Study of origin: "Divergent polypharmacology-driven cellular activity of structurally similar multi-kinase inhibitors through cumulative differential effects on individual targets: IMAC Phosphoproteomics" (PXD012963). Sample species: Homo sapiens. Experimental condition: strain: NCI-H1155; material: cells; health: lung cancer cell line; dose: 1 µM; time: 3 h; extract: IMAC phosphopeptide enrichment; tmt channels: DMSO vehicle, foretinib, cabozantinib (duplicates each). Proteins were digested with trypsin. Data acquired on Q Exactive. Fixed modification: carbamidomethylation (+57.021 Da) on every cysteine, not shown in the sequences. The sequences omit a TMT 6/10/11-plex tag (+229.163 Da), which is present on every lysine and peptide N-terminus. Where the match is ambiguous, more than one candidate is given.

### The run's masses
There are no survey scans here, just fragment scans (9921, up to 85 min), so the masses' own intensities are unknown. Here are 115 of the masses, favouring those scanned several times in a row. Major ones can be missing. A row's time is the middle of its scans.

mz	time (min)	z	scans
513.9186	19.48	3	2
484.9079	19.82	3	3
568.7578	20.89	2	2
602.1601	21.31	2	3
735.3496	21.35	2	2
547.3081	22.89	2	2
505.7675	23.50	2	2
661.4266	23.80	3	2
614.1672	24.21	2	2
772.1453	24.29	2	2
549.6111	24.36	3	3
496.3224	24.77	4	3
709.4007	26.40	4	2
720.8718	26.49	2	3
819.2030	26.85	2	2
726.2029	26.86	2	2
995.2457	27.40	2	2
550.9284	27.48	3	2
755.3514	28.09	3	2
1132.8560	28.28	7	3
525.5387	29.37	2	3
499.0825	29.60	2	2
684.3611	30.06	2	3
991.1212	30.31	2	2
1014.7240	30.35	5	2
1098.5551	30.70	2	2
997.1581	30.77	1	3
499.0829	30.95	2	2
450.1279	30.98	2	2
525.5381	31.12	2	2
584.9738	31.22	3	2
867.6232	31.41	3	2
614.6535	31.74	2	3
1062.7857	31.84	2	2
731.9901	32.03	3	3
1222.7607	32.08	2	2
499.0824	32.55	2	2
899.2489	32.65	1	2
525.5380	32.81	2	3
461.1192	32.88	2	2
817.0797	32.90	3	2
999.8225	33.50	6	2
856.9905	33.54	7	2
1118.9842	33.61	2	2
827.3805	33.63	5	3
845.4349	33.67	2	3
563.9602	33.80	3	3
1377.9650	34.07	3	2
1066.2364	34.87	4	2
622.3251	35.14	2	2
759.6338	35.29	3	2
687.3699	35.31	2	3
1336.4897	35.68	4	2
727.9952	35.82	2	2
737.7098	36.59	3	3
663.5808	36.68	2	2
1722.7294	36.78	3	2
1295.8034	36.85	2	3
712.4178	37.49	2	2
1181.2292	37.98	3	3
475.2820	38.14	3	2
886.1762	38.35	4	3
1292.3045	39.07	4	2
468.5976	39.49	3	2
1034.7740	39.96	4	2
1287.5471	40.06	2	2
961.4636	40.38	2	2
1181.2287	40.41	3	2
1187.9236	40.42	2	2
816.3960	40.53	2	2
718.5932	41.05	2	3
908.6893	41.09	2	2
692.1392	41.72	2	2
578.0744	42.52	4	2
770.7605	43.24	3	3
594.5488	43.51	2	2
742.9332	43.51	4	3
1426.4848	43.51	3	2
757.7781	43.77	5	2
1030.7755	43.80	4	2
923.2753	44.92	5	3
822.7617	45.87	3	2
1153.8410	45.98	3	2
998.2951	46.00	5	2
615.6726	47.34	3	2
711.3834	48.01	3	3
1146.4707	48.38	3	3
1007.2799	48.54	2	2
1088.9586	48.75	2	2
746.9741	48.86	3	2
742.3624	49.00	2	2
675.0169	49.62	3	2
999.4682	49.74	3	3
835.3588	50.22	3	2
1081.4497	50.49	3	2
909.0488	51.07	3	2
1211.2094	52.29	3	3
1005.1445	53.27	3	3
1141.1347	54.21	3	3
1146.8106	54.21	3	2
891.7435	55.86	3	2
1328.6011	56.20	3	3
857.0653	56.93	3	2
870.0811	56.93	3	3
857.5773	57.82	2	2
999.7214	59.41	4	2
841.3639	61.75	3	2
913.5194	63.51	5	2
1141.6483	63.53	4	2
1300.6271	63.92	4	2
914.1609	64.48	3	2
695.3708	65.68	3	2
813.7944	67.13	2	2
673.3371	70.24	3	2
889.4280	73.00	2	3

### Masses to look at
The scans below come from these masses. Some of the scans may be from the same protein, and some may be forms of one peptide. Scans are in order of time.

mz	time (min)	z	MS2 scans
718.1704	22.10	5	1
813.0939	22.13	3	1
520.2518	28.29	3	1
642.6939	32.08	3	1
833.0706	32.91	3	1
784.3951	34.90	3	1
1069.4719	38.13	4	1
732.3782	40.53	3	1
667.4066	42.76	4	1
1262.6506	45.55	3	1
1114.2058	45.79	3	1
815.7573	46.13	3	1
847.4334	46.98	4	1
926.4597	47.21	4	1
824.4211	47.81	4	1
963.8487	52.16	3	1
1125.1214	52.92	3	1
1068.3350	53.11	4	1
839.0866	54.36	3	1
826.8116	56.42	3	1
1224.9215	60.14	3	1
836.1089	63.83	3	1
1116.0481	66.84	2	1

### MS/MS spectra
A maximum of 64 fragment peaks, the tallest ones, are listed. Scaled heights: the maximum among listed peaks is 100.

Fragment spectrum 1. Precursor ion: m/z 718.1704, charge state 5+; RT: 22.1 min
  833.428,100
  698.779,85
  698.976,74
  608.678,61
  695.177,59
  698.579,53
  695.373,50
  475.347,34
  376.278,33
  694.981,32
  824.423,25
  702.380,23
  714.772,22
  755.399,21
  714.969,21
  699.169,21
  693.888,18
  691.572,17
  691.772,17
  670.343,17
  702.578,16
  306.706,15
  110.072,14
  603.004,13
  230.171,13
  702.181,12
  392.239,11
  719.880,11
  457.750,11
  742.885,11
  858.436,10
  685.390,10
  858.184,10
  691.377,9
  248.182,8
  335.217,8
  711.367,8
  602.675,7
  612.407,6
Peak assignments:
- y_1, 376.278
- y_2, 475.347
- y_3, 612.407
- y_3++, 306.706
- y_4++, 335.217
- y_5++, 392.239
- y_13+++, 608.678
- b_7++, 457.750
- b_12++, 670.343
- b_13++, 719.880
- b_14++, 755.399
- b_13-NH3++, 711.367
- b_16-H3PO4++, 833.428
- precursor-H3PO4^5, 698.579
- precursor-NH3^5, 714.772
- imm. H, 110.072
- cleaved tag, 230.171
- precursor-H3PO4^5 iso1, 698.779
- precursor-H3PO4^5 iso2, 698.976
- precursor-NH3^5 iso1, 714.969
Proposed peptide: GEAAAERPGEAAVASS[+79.9663]PSKANGQENGHVK - 0.80 or GEAAAERPGEAAVAS[+79.9663]SPSKANGQENGHVK - 0.05
Localization is not certain.
Source protein: Myristoylated alanine-rich C-kinase substrate (MARCKS, P29966)

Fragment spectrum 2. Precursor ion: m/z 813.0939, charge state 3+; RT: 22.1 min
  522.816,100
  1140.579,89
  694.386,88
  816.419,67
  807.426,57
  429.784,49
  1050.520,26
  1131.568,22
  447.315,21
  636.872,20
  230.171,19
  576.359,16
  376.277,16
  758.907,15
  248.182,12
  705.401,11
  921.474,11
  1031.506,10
Peak assignments:
- y_1, 376.277
- y_2, 447.315
- y_3, 576.359
- y_4, 705.401
- y_6, 921.474
- y_7, 1050.520
- b_3++, 429.784
- b_5++, 522.816
- b_7++, 636.872
- b_8++, 694.386
- b_9++, 758.907
- b_10++, 816.419
- b_14++, 1031.506
- precursor-NH3+++, 807.426
- cleaved tag, 230.171
Proposed peptide: RKDADVEDEDTEEAK - 0.99
Source protein: RNA helicase aquarius (AQR, O60306)

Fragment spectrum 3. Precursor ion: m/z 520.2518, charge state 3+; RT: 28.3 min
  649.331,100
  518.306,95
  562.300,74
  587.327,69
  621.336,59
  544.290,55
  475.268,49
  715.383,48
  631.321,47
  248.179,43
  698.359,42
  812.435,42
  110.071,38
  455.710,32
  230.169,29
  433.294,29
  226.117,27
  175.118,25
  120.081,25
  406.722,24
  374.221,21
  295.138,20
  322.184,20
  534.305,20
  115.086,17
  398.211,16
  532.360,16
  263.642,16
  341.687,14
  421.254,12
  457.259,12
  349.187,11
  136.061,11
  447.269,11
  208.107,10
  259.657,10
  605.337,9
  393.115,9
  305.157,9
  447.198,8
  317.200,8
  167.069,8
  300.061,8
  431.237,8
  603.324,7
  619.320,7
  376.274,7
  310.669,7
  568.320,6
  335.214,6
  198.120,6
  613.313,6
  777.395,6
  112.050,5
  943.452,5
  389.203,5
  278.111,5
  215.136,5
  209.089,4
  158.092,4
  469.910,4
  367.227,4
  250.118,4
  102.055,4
Peak assignments:
- y_1, 175.118
- y_2, 322.184
- y_3, 421.254
- y_4, 518.306
- y_4++, 259.657
- y_7++, 455.710
- b_1, 317.200
- b_2, 374.221
- b_3, 475.268
- b_4, 562.300
- b_5, 649.331
- y_1-NH3, 158.092
- y_2-NH3, 305.157
- y_5-H3PO4, 587.327
- y_6-H3PO4, 715.383
- y_7-H3PO4, 812.435
- y_7-H3PO4++, 406.722
- y_7-NH3++, 447.198
- b_3-H2O, 457.259
- b_4-H2O, 544.290
- b_5-H2O, 631.321
- a_3, 447.269
- a_4, 534.305
- a_5, 621.336
- internal-PQ-CO, 198.120
- internal-PQ, 226.117
- internal-PQS[+79.9663], 393.115
- imm. F, 120.081
- cleaved tag, 230.169
Proposed peptide: SGTSSPQS[+79.9663]PVFR - 0.99
Source protein: Actin filament-associated protein 1 (AFAP1, Q8N556)

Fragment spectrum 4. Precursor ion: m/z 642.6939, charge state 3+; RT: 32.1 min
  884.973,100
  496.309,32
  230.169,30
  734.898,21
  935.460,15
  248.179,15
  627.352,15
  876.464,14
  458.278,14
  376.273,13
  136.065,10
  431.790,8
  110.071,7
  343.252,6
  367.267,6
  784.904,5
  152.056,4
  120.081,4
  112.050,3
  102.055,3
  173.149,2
Peak assignments:
- y_1, 376.273
- y_2++, 367.267
- y_3++, 431.790
- y_4++, 496.309
- y_8++, 734.898
- b_1, 343.252
- b_2, 458.278
- b_6, 935.460
- imm. E, 102.055
- imm. F, 120.081
- cleaved tag, 230.169
Proposed peptide: LDFNTDEEKK - 0.99
Source protein: Exosome RNA helicase MTR4 (MTREX, P42285)

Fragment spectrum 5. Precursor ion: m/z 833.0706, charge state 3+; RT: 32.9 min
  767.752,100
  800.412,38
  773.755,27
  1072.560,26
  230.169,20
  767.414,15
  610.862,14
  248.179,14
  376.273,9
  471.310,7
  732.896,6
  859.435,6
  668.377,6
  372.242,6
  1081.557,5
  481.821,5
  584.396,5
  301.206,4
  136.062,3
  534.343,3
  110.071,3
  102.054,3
Peak assignments:
- y_1, 376.273
- y_3, 534.343
- y_5++, 481.821
- y_7++, 610.862
- y_8++, 668.377
- y_9++, 732.896
- b_1, 301.206
- b_2, 372.242
- b_3, 471.310
- b_4, 584.396
- y_10-H3PO4++, 767.414
- precursor-H3PO4+++, 800.412
- imm. E, 102.054
- cleaved tag, 230.169
Proposed peptide: AAVLS[+79.9663]DS[+79.9663]EDEEKASAK - 0.99
Source protein: Protein IWS1 homolog (IWS1, Q96ST2)

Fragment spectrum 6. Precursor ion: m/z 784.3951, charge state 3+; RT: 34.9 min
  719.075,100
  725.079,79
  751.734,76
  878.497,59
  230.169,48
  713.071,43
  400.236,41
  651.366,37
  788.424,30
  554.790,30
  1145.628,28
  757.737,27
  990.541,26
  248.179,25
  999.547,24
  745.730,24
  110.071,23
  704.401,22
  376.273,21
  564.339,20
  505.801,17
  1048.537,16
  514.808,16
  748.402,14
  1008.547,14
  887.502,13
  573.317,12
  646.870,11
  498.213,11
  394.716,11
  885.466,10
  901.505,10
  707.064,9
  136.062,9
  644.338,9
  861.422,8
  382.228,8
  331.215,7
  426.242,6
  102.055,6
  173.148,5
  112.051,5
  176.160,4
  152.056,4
Peak assignments:
- y_1, 376.273
- y_3, 564.339
- y_4, 651.366
- y_5, 788.424
- y_5++, 394.716
- y_6, 901.505
- y_8, 1145.628
- y_8++, 573.317
- b_1, 331.215
- b_2, 498.213
- y_12-H3PO4++, 878.497
- b_2-H3PO4, 400.236
- b_6-H3PO4++, 554.790
- precursor-H3PO4+++, 751.734
- imm. H, 110.071
- cleaved tag, 230.169
Proposed peptide: TS[+79.9663]PSKS[+79.9663]PFLHSGMK - 0.80 or TS[+79.9663]PS[+79.9663]KSPFLHSGMK - 0.20
Localization is not certain.
Source protein: AT-rich interactive domain-containing protein 1A (ARID1A, O14497)

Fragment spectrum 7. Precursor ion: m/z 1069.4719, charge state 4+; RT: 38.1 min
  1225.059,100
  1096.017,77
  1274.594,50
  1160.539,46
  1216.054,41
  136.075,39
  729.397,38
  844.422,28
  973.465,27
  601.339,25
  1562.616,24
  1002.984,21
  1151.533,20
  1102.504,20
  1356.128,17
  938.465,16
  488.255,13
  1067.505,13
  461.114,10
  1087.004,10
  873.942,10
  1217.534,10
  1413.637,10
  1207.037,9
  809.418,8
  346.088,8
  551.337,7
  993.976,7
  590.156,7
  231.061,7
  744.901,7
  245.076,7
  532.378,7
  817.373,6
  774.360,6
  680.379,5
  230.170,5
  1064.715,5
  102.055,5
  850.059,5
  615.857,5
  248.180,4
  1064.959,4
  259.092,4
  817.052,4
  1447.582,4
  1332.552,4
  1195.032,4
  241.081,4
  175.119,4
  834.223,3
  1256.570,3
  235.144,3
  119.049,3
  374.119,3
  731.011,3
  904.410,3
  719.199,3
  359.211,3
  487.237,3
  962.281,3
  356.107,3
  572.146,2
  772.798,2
Peak assignments:
- y_1, 175.119
- y_2, 532.378
- y_8++, 551.337
- y_9++, 615.857
- y_10++, 680.379
- y_11++, 744.901
- y_12++, 809.418
- y_13++, 873.942
- y_14++, 938.465
- y_15++, 1002.984
- y_16++, 1067.505
- y_17++, 1096.017
- y_17+++, 731.011
- y_18++, 1160.539
- y_19++, 1225.059
- y_20++, 1274.594
- y_20+++, 850.059
- y_21++, 1356.128
- y_21+++, 904.410
- y_22++, 1413.637
- b_1, 359.211
- b_2, 488.255
- b_3, 601.339
- b_4, 729.397
- b_5, 844.422
- b_6, 973.465
- b_7, 1102.504
- b_8, 1217.534
- b_9, 1332.552
- b_10, 1447.582
- b_11, 1562.616
- y_15-H2O++, 993.976
- y_17-H2O++, 1087.004
- y_18-H2O++, 1151.533
- y_19-H2O++, 1216.054
- precursor-NH3++++, 1064.715
- internal-DD, 231.061
- internal-EE-H2O, 241.081
- internal-DE, 245.076
- internal-EE, 259.092
- internal-DDD, 346.088
- internal-DEE-H2O, 356.107
- internal-DEE, 374.119
- internal-DDDD, 461.114
- imm. E, 102.055
- imm. Y, 136.075
- cleaved tag, 230.170
- precursor-NH3++++ iso1, 1064.959
Proposed peptide: EEIQDEEDDDDYVEEGEEEEEEEEGGLRGEKR at M+2 - 0.99
Source protein: Acidic leucine-rich nuclear phosphoprotein 32 family member E (ANP32E, Q9BTT0)

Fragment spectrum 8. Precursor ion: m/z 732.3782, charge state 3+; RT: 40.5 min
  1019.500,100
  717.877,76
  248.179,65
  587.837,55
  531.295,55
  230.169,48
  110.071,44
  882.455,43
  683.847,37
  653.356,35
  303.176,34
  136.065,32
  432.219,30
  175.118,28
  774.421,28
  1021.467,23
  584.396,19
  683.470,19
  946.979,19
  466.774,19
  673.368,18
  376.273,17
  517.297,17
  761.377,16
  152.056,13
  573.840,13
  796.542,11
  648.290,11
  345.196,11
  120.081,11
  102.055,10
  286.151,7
Peak assignments:
- y_1, 175.118
- y_2, 303.176
- y_3, 432.219
- y_5, 648.290
- y_6, 761.377
- y_8, 1021.467
- b_1, 345.196
- b_4++, 466.774
- b_5++, 531.295
- b_6++, 587.837
- b_7++, 653.356
- b_8++, 717.877
- b_9++, 774.421
- b_11++, 882.455
- b_12++, 946.979
- y_2-NH3, 286.151
- imm. E, 102.055
- cleaved tag, 230.169
Proposed peptide: DKTEELMELTDEQR - 0.99
Source protein: Ubiquitin carboxyl-terminal hydrolase 47 (USP47, Q96K76)

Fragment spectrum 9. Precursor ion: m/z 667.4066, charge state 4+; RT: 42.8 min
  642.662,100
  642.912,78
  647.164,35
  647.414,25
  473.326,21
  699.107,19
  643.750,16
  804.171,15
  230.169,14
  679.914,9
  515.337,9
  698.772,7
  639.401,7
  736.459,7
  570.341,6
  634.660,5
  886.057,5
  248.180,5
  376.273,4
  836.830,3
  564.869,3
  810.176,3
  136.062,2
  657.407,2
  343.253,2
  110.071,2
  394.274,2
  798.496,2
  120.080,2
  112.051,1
Peak assignments:
- y_1, 376.273
- y_2, 473.326
- b_1, 343.253
- b_3++, 394.274
- b_5++, 515.337
- b_6++, 564.869
- b_8++, 679.914
- b_9++, 736.459
- y_4-H3PO4, 639.401
- cleaved tag, 230.169
Proposed peptide: ISKLEVTEIVKPS[+79.9663]PK at M+2 - 0.98
Source protein: E3 ubiquitin-protein ligase RBBP6 (RBBP6, Q7Z6E9)

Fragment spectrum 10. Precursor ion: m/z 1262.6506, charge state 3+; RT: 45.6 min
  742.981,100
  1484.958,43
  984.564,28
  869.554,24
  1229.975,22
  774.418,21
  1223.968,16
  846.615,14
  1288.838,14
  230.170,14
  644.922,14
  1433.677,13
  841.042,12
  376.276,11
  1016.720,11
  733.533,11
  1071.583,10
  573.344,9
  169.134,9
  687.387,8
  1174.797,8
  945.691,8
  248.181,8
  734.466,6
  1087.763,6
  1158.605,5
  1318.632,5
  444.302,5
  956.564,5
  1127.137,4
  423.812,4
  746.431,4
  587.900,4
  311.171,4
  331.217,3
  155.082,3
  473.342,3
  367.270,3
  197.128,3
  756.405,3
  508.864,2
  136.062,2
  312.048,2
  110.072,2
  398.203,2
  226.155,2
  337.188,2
Peak assignments:
- y_1, 376.276
- y_2, 733.533
- y_2++, 367.270
- y_3, 846.615
- y_3++, 423.812
- y_4, 945.691
- y_4++, 473.342
- y_5, 1016.720
- y_5++, 508.864
- y_6, 1087.763
- y_7, 1174.797
- y_7++, 587.900
- y_8, 1288.838
- y_8++, 644.922
- y_10, 1484.958
- y_10++, 742.981
- y_12++, 841.042
- y_13++, 869.554
- b_1, 331.217
- b_2, 444.302
- b_3, 573.344
- b_4, 687.387
- b_5, 774.418
- b_7, 984.564
- b_8, 1071.583
- b_11, 1433.677
- y_10-NH3++, 734.466
- y_18-H3PO4++, 1127.137
- b_5-H2O, 756.405
- a_7, 956.564
- internal-GP, 155.082
- internal-PV-CO, 169.134
- internal-PV, 197.128
- internal-PVN, 311.171
- internal-PVNS, 398.203
- cleaved tag, 230.170
Proposed peptide: TLENSPISSCDTS[+79.9663]DTEGPVPVNSAAVLKK at M+2 - 0.70 or TLENSPISSCDTSDT[+79.9663]EGPVPVNSAAVLKK at M+2 - 0.15 or TLENSPISSCDT[+79.9663]SDTEGPVPVNSAAVLKK at M+2 - 0.10
Localization is not certain.
Source protein: Actin filament-associated protein 1 (AFAP1, Q8N556)

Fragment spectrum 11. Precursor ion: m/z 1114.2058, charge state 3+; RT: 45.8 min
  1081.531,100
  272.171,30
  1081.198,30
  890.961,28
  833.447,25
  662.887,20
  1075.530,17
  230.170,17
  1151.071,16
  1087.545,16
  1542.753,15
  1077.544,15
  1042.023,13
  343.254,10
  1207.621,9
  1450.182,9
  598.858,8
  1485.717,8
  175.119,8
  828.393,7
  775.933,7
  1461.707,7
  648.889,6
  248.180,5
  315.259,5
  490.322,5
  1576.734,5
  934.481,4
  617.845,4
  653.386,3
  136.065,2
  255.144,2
Peak assignments:
- y_1, 175.119
- y_2, 272.171
- b_1, 343.254
- b_2, 490.322
- b_3, 653.386
- b_6++, 598.858
- b_7++, 662.887
- b_9++, 775.933
- b_10++, 833.447
- b_11++, 890.961
- b_12++, 934.481
- b_14++, 1042.023
- b_15++, 1077.544
- b_16++, 1151.071
- b_17++, 1207.621
- y_2-NH3, 255.144
- y_8-H3PO4, 828.393
- y_14-H3PO4, 1461.707
- y_15-H3PO4, 1576.734
- y_24-H3PO4++, 1450.182
- b_23-H3PO4++, 1485.717
- a_1, 315.259
- cleaved tag, 230.170
Proposed peptide: IFYGEKQPEDDSSQAFISTQNGS[+79.9663]PR at M+1 - 0.85 or IFYGEKQPEDDSSQAFIS[+79.9663]TQNGSPR at M+1 - 0.10 or IFYGEKQPEDDSSQAFIST[+79.9663]QNGSPR at M+1 - 0.05
Localization is not certain.
Source protein: Membrane-associated guanylate kinase, WW and PDZ domain-containing protein 3 (MAGI3, Q5TCQ9)

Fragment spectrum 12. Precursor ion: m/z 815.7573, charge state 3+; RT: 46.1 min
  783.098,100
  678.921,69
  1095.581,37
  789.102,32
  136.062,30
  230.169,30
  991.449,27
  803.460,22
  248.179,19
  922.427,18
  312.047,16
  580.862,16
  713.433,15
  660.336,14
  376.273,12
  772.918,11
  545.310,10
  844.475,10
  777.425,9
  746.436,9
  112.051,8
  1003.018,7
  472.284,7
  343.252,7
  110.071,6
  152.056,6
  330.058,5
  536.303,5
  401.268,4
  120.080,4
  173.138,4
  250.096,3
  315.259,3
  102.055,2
Peak assignments:
- y_1, 376.273
- y_2, 536.303
- y_4, 746.436
- y_5, 803.460
- y_6++, 580.862
- y_8++, 678.921
- b_1, 343.252
- b_3, 545.310
- b_4, 660.336
- b_6, 922.427
- y_9-H3PO4++, 713.433
- y_11-H3PO4++, 844.475
- y_14-H3PO4++, 1003.018
- b_7-H3PO4, 991.449
- b_10-H3PO4++, 772.918
- a_1, 315.259
- precursor-H3PO4+++, 783.098
- imm. F, 120.080
- cleaved tag, 230.169
Proposed peptide: LSDDFDS[+79.9663]PVKGPLCK - 0.99
Source protein: Remodeling and spacing factor 1 (RSF1, Q96T23)

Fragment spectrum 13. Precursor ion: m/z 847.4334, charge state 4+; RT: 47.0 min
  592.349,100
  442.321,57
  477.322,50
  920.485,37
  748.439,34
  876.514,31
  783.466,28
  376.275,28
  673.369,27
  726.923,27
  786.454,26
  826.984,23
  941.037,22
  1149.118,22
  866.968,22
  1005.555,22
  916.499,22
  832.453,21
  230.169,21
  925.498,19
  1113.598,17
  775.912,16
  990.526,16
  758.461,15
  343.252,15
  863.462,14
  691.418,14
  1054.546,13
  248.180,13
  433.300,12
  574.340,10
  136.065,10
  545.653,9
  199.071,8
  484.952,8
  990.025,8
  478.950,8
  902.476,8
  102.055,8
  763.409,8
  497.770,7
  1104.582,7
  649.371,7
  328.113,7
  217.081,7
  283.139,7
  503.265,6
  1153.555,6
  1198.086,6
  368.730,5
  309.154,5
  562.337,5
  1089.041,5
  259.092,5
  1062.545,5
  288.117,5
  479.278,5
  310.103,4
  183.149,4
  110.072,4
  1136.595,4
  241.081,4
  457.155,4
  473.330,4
Peak assignments:
- y_1, 376.275
- y_2, 477.322
- y_3, 592.349
- y_4, 691.418
- y_5, 748.439
- y_6, 863.462
- y_7, 920.485
- b_1, 343.252
- b_2, 442.321
- b_9++, 775.912
- b_10++, 832.453
- b_12++, 925.498
- b_13++, 990.025
- b_14++, 1054.546
- y_3-H2O, 574.340
- y_7-H2O, 902.476
- b_9-H3PO4++, 726.923
- b_10-H3PO4++, 783.466
- b_11-H3PO4++, 826.984
- b_11-H2O++, 866.968
- b_12-H3PO4++, 876.514
- b_12-H2O++, 916.499
- b_13-H3PO4++, 941.037
- b_14-H3PO4++, 1005.555
- b_16-H3PO4++, 1113.598
- b_17-H3PO4++, 1149.118
- internal-ES-H2O, 199.071
- internal-ES, 217.081
- internal-EE-H2O, 241.081
- internal-EE, 259.092
- internal-SEA, 288.117
- imm. E, 102.055
- cleaved tag, 230.169
- b_13++ iso1, 990.526
Proposed peptide: LVPS[+79.9663]QEETKLSVEESEAAGDGVDTK at M+1 - 0.98
Source protein: Nuclear autoantigenic sperm protein (NASP, P49321)

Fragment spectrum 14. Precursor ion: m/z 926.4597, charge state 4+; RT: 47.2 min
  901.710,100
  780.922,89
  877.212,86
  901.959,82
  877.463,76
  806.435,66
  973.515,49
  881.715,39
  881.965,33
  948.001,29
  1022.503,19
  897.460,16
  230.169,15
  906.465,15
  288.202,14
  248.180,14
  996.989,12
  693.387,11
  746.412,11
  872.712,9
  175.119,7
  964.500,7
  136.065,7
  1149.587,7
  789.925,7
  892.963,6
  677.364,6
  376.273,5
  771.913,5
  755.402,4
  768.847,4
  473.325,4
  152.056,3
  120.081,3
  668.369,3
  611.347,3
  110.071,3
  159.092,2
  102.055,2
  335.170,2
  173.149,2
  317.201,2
Peak assignments:
- y_1, 175.119
- y_2, 288.202
- y_5, 611.347
- y_6, 668.369
- y_7, 755.402
- y_10++, 693.387
- y_12++, 806.435
- y_16++, 1022.503
- b_1, 317.201
- b_5, 677.364
- b_10++, 746.412
- y_16-H3PO4++, 973.515
- b_11-H3PO4++, 780.922
- b_15-H3PO4++, 996.989
- precursor-H3PO4++++, 901.710
- imm. E, 102.055
- imm. W, 159.092
- cleaved tag, 230.169
- precursor-H3PO4++++ iso1, 901.959
Proposed peptide: SSSVSPSSWKS[+79.9663]PPAS[+79.9663]PESWKSGPPELR at M+1 - 0.85
Source protein: Chromosome alignment-maintaining phosphoprotein 1 (CHAMP1, Q96JM3)

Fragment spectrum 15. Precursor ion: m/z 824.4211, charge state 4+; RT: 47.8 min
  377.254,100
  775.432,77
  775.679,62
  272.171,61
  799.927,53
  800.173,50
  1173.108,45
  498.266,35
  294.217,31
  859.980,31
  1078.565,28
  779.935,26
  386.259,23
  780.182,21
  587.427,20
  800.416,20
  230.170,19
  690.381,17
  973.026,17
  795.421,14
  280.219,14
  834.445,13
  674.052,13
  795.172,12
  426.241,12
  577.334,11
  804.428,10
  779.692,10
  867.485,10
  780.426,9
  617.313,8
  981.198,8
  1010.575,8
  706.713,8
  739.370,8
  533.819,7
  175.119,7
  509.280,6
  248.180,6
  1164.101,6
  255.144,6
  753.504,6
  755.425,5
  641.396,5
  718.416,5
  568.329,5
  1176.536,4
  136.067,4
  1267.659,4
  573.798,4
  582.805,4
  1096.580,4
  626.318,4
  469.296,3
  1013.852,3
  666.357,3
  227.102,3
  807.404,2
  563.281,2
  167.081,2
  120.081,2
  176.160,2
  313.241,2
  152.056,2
Peak assignments:
- y_1, 175.119
- y_2, 272.171
- y_4, 498.266
- y_10, 1176.536
- b_1, 587.427
- b_1++, 294.217
- b_3++, 426.241
- b_6++, 582.805
- b_7++, 626.318
- b_9++, 739.370
- b_12+++, 706.713
- y_2-NH3, 255.144
- y_6-H3PO4, 666.357
- y_10-H3PO4, 1078.565
- y_11-H3PO4++, 718.416
- y_13-H3PO4++, 859.980
- y_15-H3PO4++, 973.026
- b_3-H3PO4, 753.504
- b_3-NH3, 834.445
- b_3-H3PO4++, 377.254
- b_5-H3PO4++, 469.296
- b_5-H2O++, 509.280
- b_6-H3PO4++, 533.819
- b_6-H2O++, 573.798
- b_7-H3PO4++, 577.334
- b_7-H2O++, 617.313
- b_9-H3PO4++, 690.381
- b_12-H3PO4++, 1010.575
- b_14-NH3++, 1173.108
- internal-PE, 227.102
- internal-PWK, 641.396
- internal-PEPWK, 867.485
- imm. F, 120.081
- cleaved tag, 230.170
Proposed peptide: KPS[+79.9663]PSESPEPWKPFPAVS[+79.9663]PEPR at M+1 - 0.98
Source protein: Chromosome alignment-maintaining phosphoprotein 1 (CHAMP1, Q96JM3)

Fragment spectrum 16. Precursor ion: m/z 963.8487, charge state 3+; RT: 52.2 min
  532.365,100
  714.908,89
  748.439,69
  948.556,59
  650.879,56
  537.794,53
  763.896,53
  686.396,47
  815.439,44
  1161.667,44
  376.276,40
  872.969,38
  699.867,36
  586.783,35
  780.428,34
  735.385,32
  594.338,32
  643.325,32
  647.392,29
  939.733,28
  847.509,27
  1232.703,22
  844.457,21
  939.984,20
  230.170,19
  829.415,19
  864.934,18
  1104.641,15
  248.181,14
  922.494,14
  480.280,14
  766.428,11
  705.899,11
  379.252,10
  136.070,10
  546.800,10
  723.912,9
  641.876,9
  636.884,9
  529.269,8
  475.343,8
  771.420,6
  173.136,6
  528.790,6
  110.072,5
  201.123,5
Peak assignments:
- y_1, 376.276
- y_2, 475.343
- y_3, 532.365
- y_4, 647.392
- y_5, 748.439
- y_6, 847.509
- y_7, 948.556
- y_9, 1104.641
- y_10, 1161.667
- y_11, 1232.703
- b_5++, 529.269
- b_6++, 586.783
- b_7++, 643.325
- b_8++, 699.867
- b_9++, 735.385
- b_10++, 763.896
- b_11++, 829.415
- b_12++, 864.934
- b_3-H3PO4++, 379.252
- b_5-H3PO4++, 480.280
- b_6-H3PO4++, 537.794
- b_7-H3PO4++, 594.338
- b_8-H3PO4++, 650.879
- b_9-H3PO4++, 686.396
- b_10-H3PO4++, 714.908
- b_11-H3PO4++, 780.428
- b_13-H3PO4++, 844.457
- b_14-H3PO4++, 872.969
- b_15-H3PO4++, 922.494
- internal-VT, 201.123
- cleaved tag, 230.170
Proposed peptide: T[+79.9663]KSSDDLLAGMAGGVTVTN[+0.9840]GVK - 0.90
Source protein: Cytospin-A (SPECC1L, Q69YQ0)

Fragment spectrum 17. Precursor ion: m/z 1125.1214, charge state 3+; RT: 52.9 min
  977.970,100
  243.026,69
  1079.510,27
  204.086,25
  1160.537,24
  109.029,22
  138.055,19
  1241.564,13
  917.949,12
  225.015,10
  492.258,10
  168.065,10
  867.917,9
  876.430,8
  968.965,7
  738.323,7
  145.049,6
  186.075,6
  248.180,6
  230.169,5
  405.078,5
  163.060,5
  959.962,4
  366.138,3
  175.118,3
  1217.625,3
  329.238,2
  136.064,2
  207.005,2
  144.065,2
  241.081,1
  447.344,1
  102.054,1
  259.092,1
Peak assignments: none
Proposed peptide: no reliable match

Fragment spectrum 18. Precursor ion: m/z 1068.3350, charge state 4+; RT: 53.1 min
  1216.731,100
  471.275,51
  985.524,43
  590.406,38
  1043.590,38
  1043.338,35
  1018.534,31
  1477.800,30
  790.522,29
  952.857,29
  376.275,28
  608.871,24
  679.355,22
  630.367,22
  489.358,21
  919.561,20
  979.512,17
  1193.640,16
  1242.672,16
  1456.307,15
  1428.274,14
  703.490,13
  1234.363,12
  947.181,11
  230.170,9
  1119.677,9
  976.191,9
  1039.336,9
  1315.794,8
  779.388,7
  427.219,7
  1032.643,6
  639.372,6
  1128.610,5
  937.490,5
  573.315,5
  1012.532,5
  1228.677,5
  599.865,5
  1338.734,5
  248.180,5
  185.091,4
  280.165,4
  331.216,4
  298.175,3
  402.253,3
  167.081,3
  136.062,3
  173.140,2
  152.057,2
Peak assignments:
- y_1, 376.275
- y_2, 489.358
- y_3, 590.406
- y_4, 703.490
- y_5, 790.522
- y_6, 919.561
- y_7, 1032.643
- y_8, 1119.677
- y_9, 1216.731
- y_9++, 608.871
- y_10, 1315.794
- y_30+++, 1234.363
- y_32++++, 985.524
- b_1, 331.216
- b_2, 402.253
- b_5, 779.388
- b_8++, 573.315
- b_9, 1242.672
- b_10++, 679.355
- b_24+++, 1018.534
- y_9-H2O++, 599.865
- b_3-H3PO4, 471.275
- b_10-H3PO4++, 630.367
- precursor-H3PO4++++, 1043.590
- internal-SP-H2O, 167.081
- internal-SP, 185.091
- internal-PSL-H2O, 280.165
- internal-PSL, 298.175
- internal-PSLE, 427.219
- cleaved tag, 230.170
Proposed peptide: TAS[+79.9663]PLPLRPDAPVEKSPEETATQVPSLESLTLK at M+1 - 0.95
Source protein: Chromodomain-helicase-DNA-binding protein 8 (CHD8, Q9HCK8)

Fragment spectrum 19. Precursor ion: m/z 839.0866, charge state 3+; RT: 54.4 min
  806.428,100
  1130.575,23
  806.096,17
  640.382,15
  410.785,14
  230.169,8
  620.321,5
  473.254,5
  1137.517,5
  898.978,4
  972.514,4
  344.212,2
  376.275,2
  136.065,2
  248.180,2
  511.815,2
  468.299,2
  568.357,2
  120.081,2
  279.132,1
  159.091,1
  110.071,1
Peak assignments:
- y_1, 376.275
- y_3++, 410.785
- y_4++, 468.299
- y_5++, 511.815
- y_6++, 568.357
- y_8++, 640.382
- b_1, 344.212
- b_2, 473.254
- b_3, 620.321
- y_12-H3PO4++, 898.978
- y_13-H3PO4++, 972.514
- b_7-H3PO4, 1137.517
- precursor-H3PO4+++, 806.096
- imm. F, 120.081
- imm. W, 159.091
- cleaved tag, 230.169
- precursor-H3PO4+++ iso1, 806.428
Proposed peptide: NEFWFS[+79.9663]DGSLSDKSK at M+1 - 0.90 or NEFWFSDGS[+79.9663]LSDKSK at M+1 - 0.05
Localization is not certain.
Source protein: Signal-induced proliferation-associated 1-like protein 2 (SIPA1L2, Q9P2F8)

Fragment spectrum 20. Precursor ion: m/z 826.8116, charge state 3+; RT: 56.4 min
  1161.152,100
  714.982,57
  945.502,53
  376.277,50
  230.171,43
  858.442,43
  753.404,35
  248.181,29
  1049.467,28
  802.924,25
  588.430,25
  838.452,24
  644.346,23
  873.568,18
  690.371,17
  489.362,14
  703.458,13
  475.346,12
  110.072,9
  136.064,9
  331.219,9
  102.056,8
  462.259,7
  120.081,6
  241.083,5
Peak assignments:
- y_1, 376.277
- y_2, 489.362
- y_3, 588.430
- y_4, 703.458
- y_6, 873.568
- y_9++, 714.982
- b_1, 331.219
- b_2, 462.259
- b_4, 690.371
- b_7, 1049.467
- b_9++, 753.404
- b_11++, 838.452
- b_13++, 945.502
- imm. E, 102.056
- cleaved tag, 230.171
Proposed peptide: TMLDEDDVKVAVDVLK at M+1 - 0.99
Source protein: ATP-dependent RNA helicase DHX8 (DHX8, Q14562)

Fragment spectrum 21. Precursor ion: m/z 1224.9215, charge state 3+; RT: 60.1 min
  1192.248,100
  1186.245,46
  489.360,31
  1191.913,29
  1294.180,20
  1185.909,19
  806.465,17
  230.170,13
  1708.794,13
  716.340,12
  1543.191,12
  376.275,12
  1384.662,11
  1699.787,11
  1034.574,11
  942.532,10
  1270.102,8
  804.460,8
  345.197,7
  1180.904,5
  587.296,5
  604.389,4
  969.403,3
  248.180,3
Peak assignments:
- y_1, 376.275
- y_2, 489.360
- y_3, 604.389
- y_5, 806.465
- y_7, 1034.574
- y_10++, 804.460
- y_12++, 942.532
- y_19++, 1294.180
- b_1, 345.197
- b_3, 587.296
- b_4, 716.340
- b_21-H3PO4++, 1384.662
- cleaved tag, 230.170
Proposed peptide: DNQES[+79.9663]SDAELSSSEYIKTDLDAMDIK at M+1 - 0.45 or DNQESS[+79.9663]DAELSSSEYIKTDLDAMDIK at M+1 - 0.40
Localization is not certain.
Source protein: Chromosome alignment-maintaining phosphoprotein 1 (CHAMP1, Q96JM3)

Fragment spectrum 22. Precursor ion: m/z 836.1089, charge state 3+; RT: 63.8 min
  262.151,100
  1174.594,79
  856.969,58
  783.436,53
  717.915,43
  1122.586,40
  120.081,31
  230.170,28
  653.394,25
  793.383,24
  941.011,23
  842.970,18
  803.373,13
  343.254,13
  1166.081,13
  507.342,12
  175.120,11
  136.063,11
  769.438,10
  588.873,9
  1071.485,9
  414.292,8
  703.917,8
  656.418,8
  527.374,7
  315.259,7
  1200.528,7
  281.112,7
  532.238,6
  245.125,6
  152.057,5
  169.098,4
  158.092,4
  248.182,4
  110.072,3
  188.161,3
Peak assignments:
- y_1, 175.120
- y_2, 262.151
- y_7, 793.383
- y_9, 1071.485
- y_10, 1200.528
- b_1, 343.254
- b_2, 414.292
- b_3, 527.374
- b_4, 656.418
- b_5++, 507.342
- b_6++, 588.873
- b_7++, 653.394
- b_8++, 717.915
- b_9++, 783.436
- b_10++, 856.969
- b_12++, 941.011
- b_15++, 1122.586
- y_1-NH3, 158.092
- y_2-NH3, 245.125
- a_1, 315.259
- internal-PA, 169.098
- internal-PAFTD, 532.238
- imm. F, 120.081
- cleaved tag, 230.170
Proposed peptide: LALEKYEEMFPAFTDSR at M+1 - 0.99
Source protein: Beta-soluble NSF attachment protein (NAPB, Q9H115)

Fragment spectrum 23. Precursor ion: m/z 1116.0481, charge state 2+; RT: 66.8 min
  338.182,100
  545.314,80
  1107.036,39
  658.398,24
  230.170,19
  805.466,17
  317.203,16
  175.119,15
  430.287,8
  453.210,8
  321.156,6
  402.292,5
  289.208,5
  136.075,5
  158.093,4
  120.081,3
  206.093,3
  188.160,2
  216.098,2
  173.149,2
Peak assignments:
- y_1, 175.119
- y_2, 338.182
- y_3, 453.210
- b_1, 317.203
- b_2, 430.287
- b_3, 545.314
- b_4, 658.398
- b_5, 805.466
- y_1-NH3, 158.093
- y_2-NH3, 321.156
- a_1, 289.208
- a_2, 402.292
- precursor-H2O++, 1107.036
- internal-TN, 216.098
- imm. F, 120.081
- imm. Y, 136.075
- cleaved tag, 230.170
Proposed peptide: SLDLFNCEITNLEDYR - 0.99
Source protein: Acidic leucine-rich nuclear phosphoprotein 32 family member E (ANP32E, Q9BTT0)

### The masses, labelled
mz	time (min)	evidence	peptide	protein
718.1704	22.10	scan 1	GEAAAERPGEAAVASS[+79.9663]PSKANGQENGHVK (site uncertain)	MARCKS
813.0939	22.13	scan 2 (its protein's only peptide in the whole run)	RKDADVEDEDTEEAK	AQR (rests on one peptide)
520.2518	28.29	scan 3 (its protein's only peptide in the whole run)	SGTSSPQS[+79.9663]PVFR	AFAP1 (rests on one peptide)
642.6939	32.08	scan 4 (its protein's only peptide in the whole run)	LDFNTDEEKK	MTREX (rests on one peptide)
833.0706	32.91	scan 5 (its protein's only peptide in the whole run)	AAVLS[+79.9663]DS[+79.9663]EDEEKASAK	IWS1 (rests on one peptide)
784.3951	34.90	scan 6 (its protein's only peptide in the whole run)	TS[+79.9663]PSKS[+79.9663]PFLHSGMK (site uncertain)	ARID1A (rests on one peptide)
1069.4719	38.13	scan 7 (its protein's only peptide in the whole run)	EEIQDEEDDDDYVEEGEEEEEEEEGGLRGEKR at M+2	ANP32E (rests on one peptide)
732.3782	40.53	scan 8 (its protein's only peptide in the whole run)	DKTEELMELTDEQR	USP47 (rests on one peptide)
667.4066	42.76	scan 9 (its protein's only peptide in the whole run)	ISKLEVTEIVKPS[+79.9663]PK at M+2	RBBP6 (rests on one peptide)
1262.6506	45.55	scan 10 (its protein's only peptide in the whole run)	TLENSPISSCDTS[+79.9663]DTEGPVPVNSAAVLKK at M+2 (site uncertain)	AFAP1 (rests on one peptide)
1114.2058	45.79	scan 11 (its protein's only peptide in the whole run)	IFYGEKQPEDDSSQAFISTQNGS[+79.9663]PR at M+1 (site uncertain)	MAGI3 (rests on one peptide)
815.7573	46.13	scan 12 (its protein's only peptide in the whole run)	LSDDFDS[+79.9663]PVKGPLCK	RSF1 (rests on one peptide)
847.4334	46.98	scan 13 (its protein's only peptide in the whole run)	LVPS[+79.9663]QEETKLSVEESEAAGDGVDTK at M+1	NASP (rests on one peptide)
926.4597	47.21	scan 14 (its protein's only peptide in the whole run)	SSSVSPSSWKS[+79.9663]PPAS[+79.9663]PESWKSGPPELR at M+1	CHAMP1 (rests on one peptide)
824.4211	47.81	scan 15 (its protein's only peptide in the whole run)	KPS[+79.9663]PSESPEPWKPFPAVS[+79.9663]PEPR at M+1	CHAMP1 (rests on one peptide)
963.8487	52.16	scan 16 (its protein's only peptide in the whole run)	T[+79.9663]KSSDDLLAGMAGGVTVTN[+0.9840]GVK	SPECC1L (rests on one peptide)
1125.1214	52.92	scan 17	not assigned	-
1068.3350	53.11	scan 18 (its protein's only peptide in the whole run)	TAS[+79.9663]PLPLRPDAPVEKSPEETATQVPSLESLTLK at M+1	CHD8 (rests on one peptide)
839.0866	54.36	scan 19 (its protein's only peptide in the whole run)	NEFWFS[+79.9663]DGSLSDKSK at M+1 (site uncertain)	SIPA1L2 (rests on one peptide)
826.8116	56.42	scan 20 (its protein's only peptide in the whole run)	TMLDEDDVKVAVDVLK at M+1	DHX8 (rests on one peptide)
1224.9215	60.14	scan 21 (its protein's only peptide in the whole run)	DNQES[+79.9663]SDAELSSSEYIKTDLDAMDIK at M+1 (site uncertain)	CHAMP1 (rests on one peptide)
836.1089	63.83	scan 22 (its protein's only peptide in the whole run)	LALEKYEEMFPAFTDSR at M+1	NAPB (rests on one peptide)
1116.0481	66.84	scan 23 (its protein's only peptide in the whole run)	SLDLFNCEITNLEDYR	ANP32E (rests on one peptide)

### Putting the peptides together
- Scans 3 and 10: 2 peptides of Actin filament-associated protein 1 (AFAP1, Q8N556). These scans cover residues 661-672 and 675-703 of its 730 residues.
- Scans 7 and 23: 2 peptides of Acidic leucine-rich nuclear phosphoprotein 32 family member E (ANP32E, Q9BTT0). These scans cover residues 117-132 and 224-255 of its 268 residues.
- Scans 14, 15 and 21: 3 peptides of Chromosome alignment-maintaining phosphoprotein 1 (CHAMP1, Q96JM3). These scans cover residues 280-301, 372-398 and 622-647 of its 812 residues.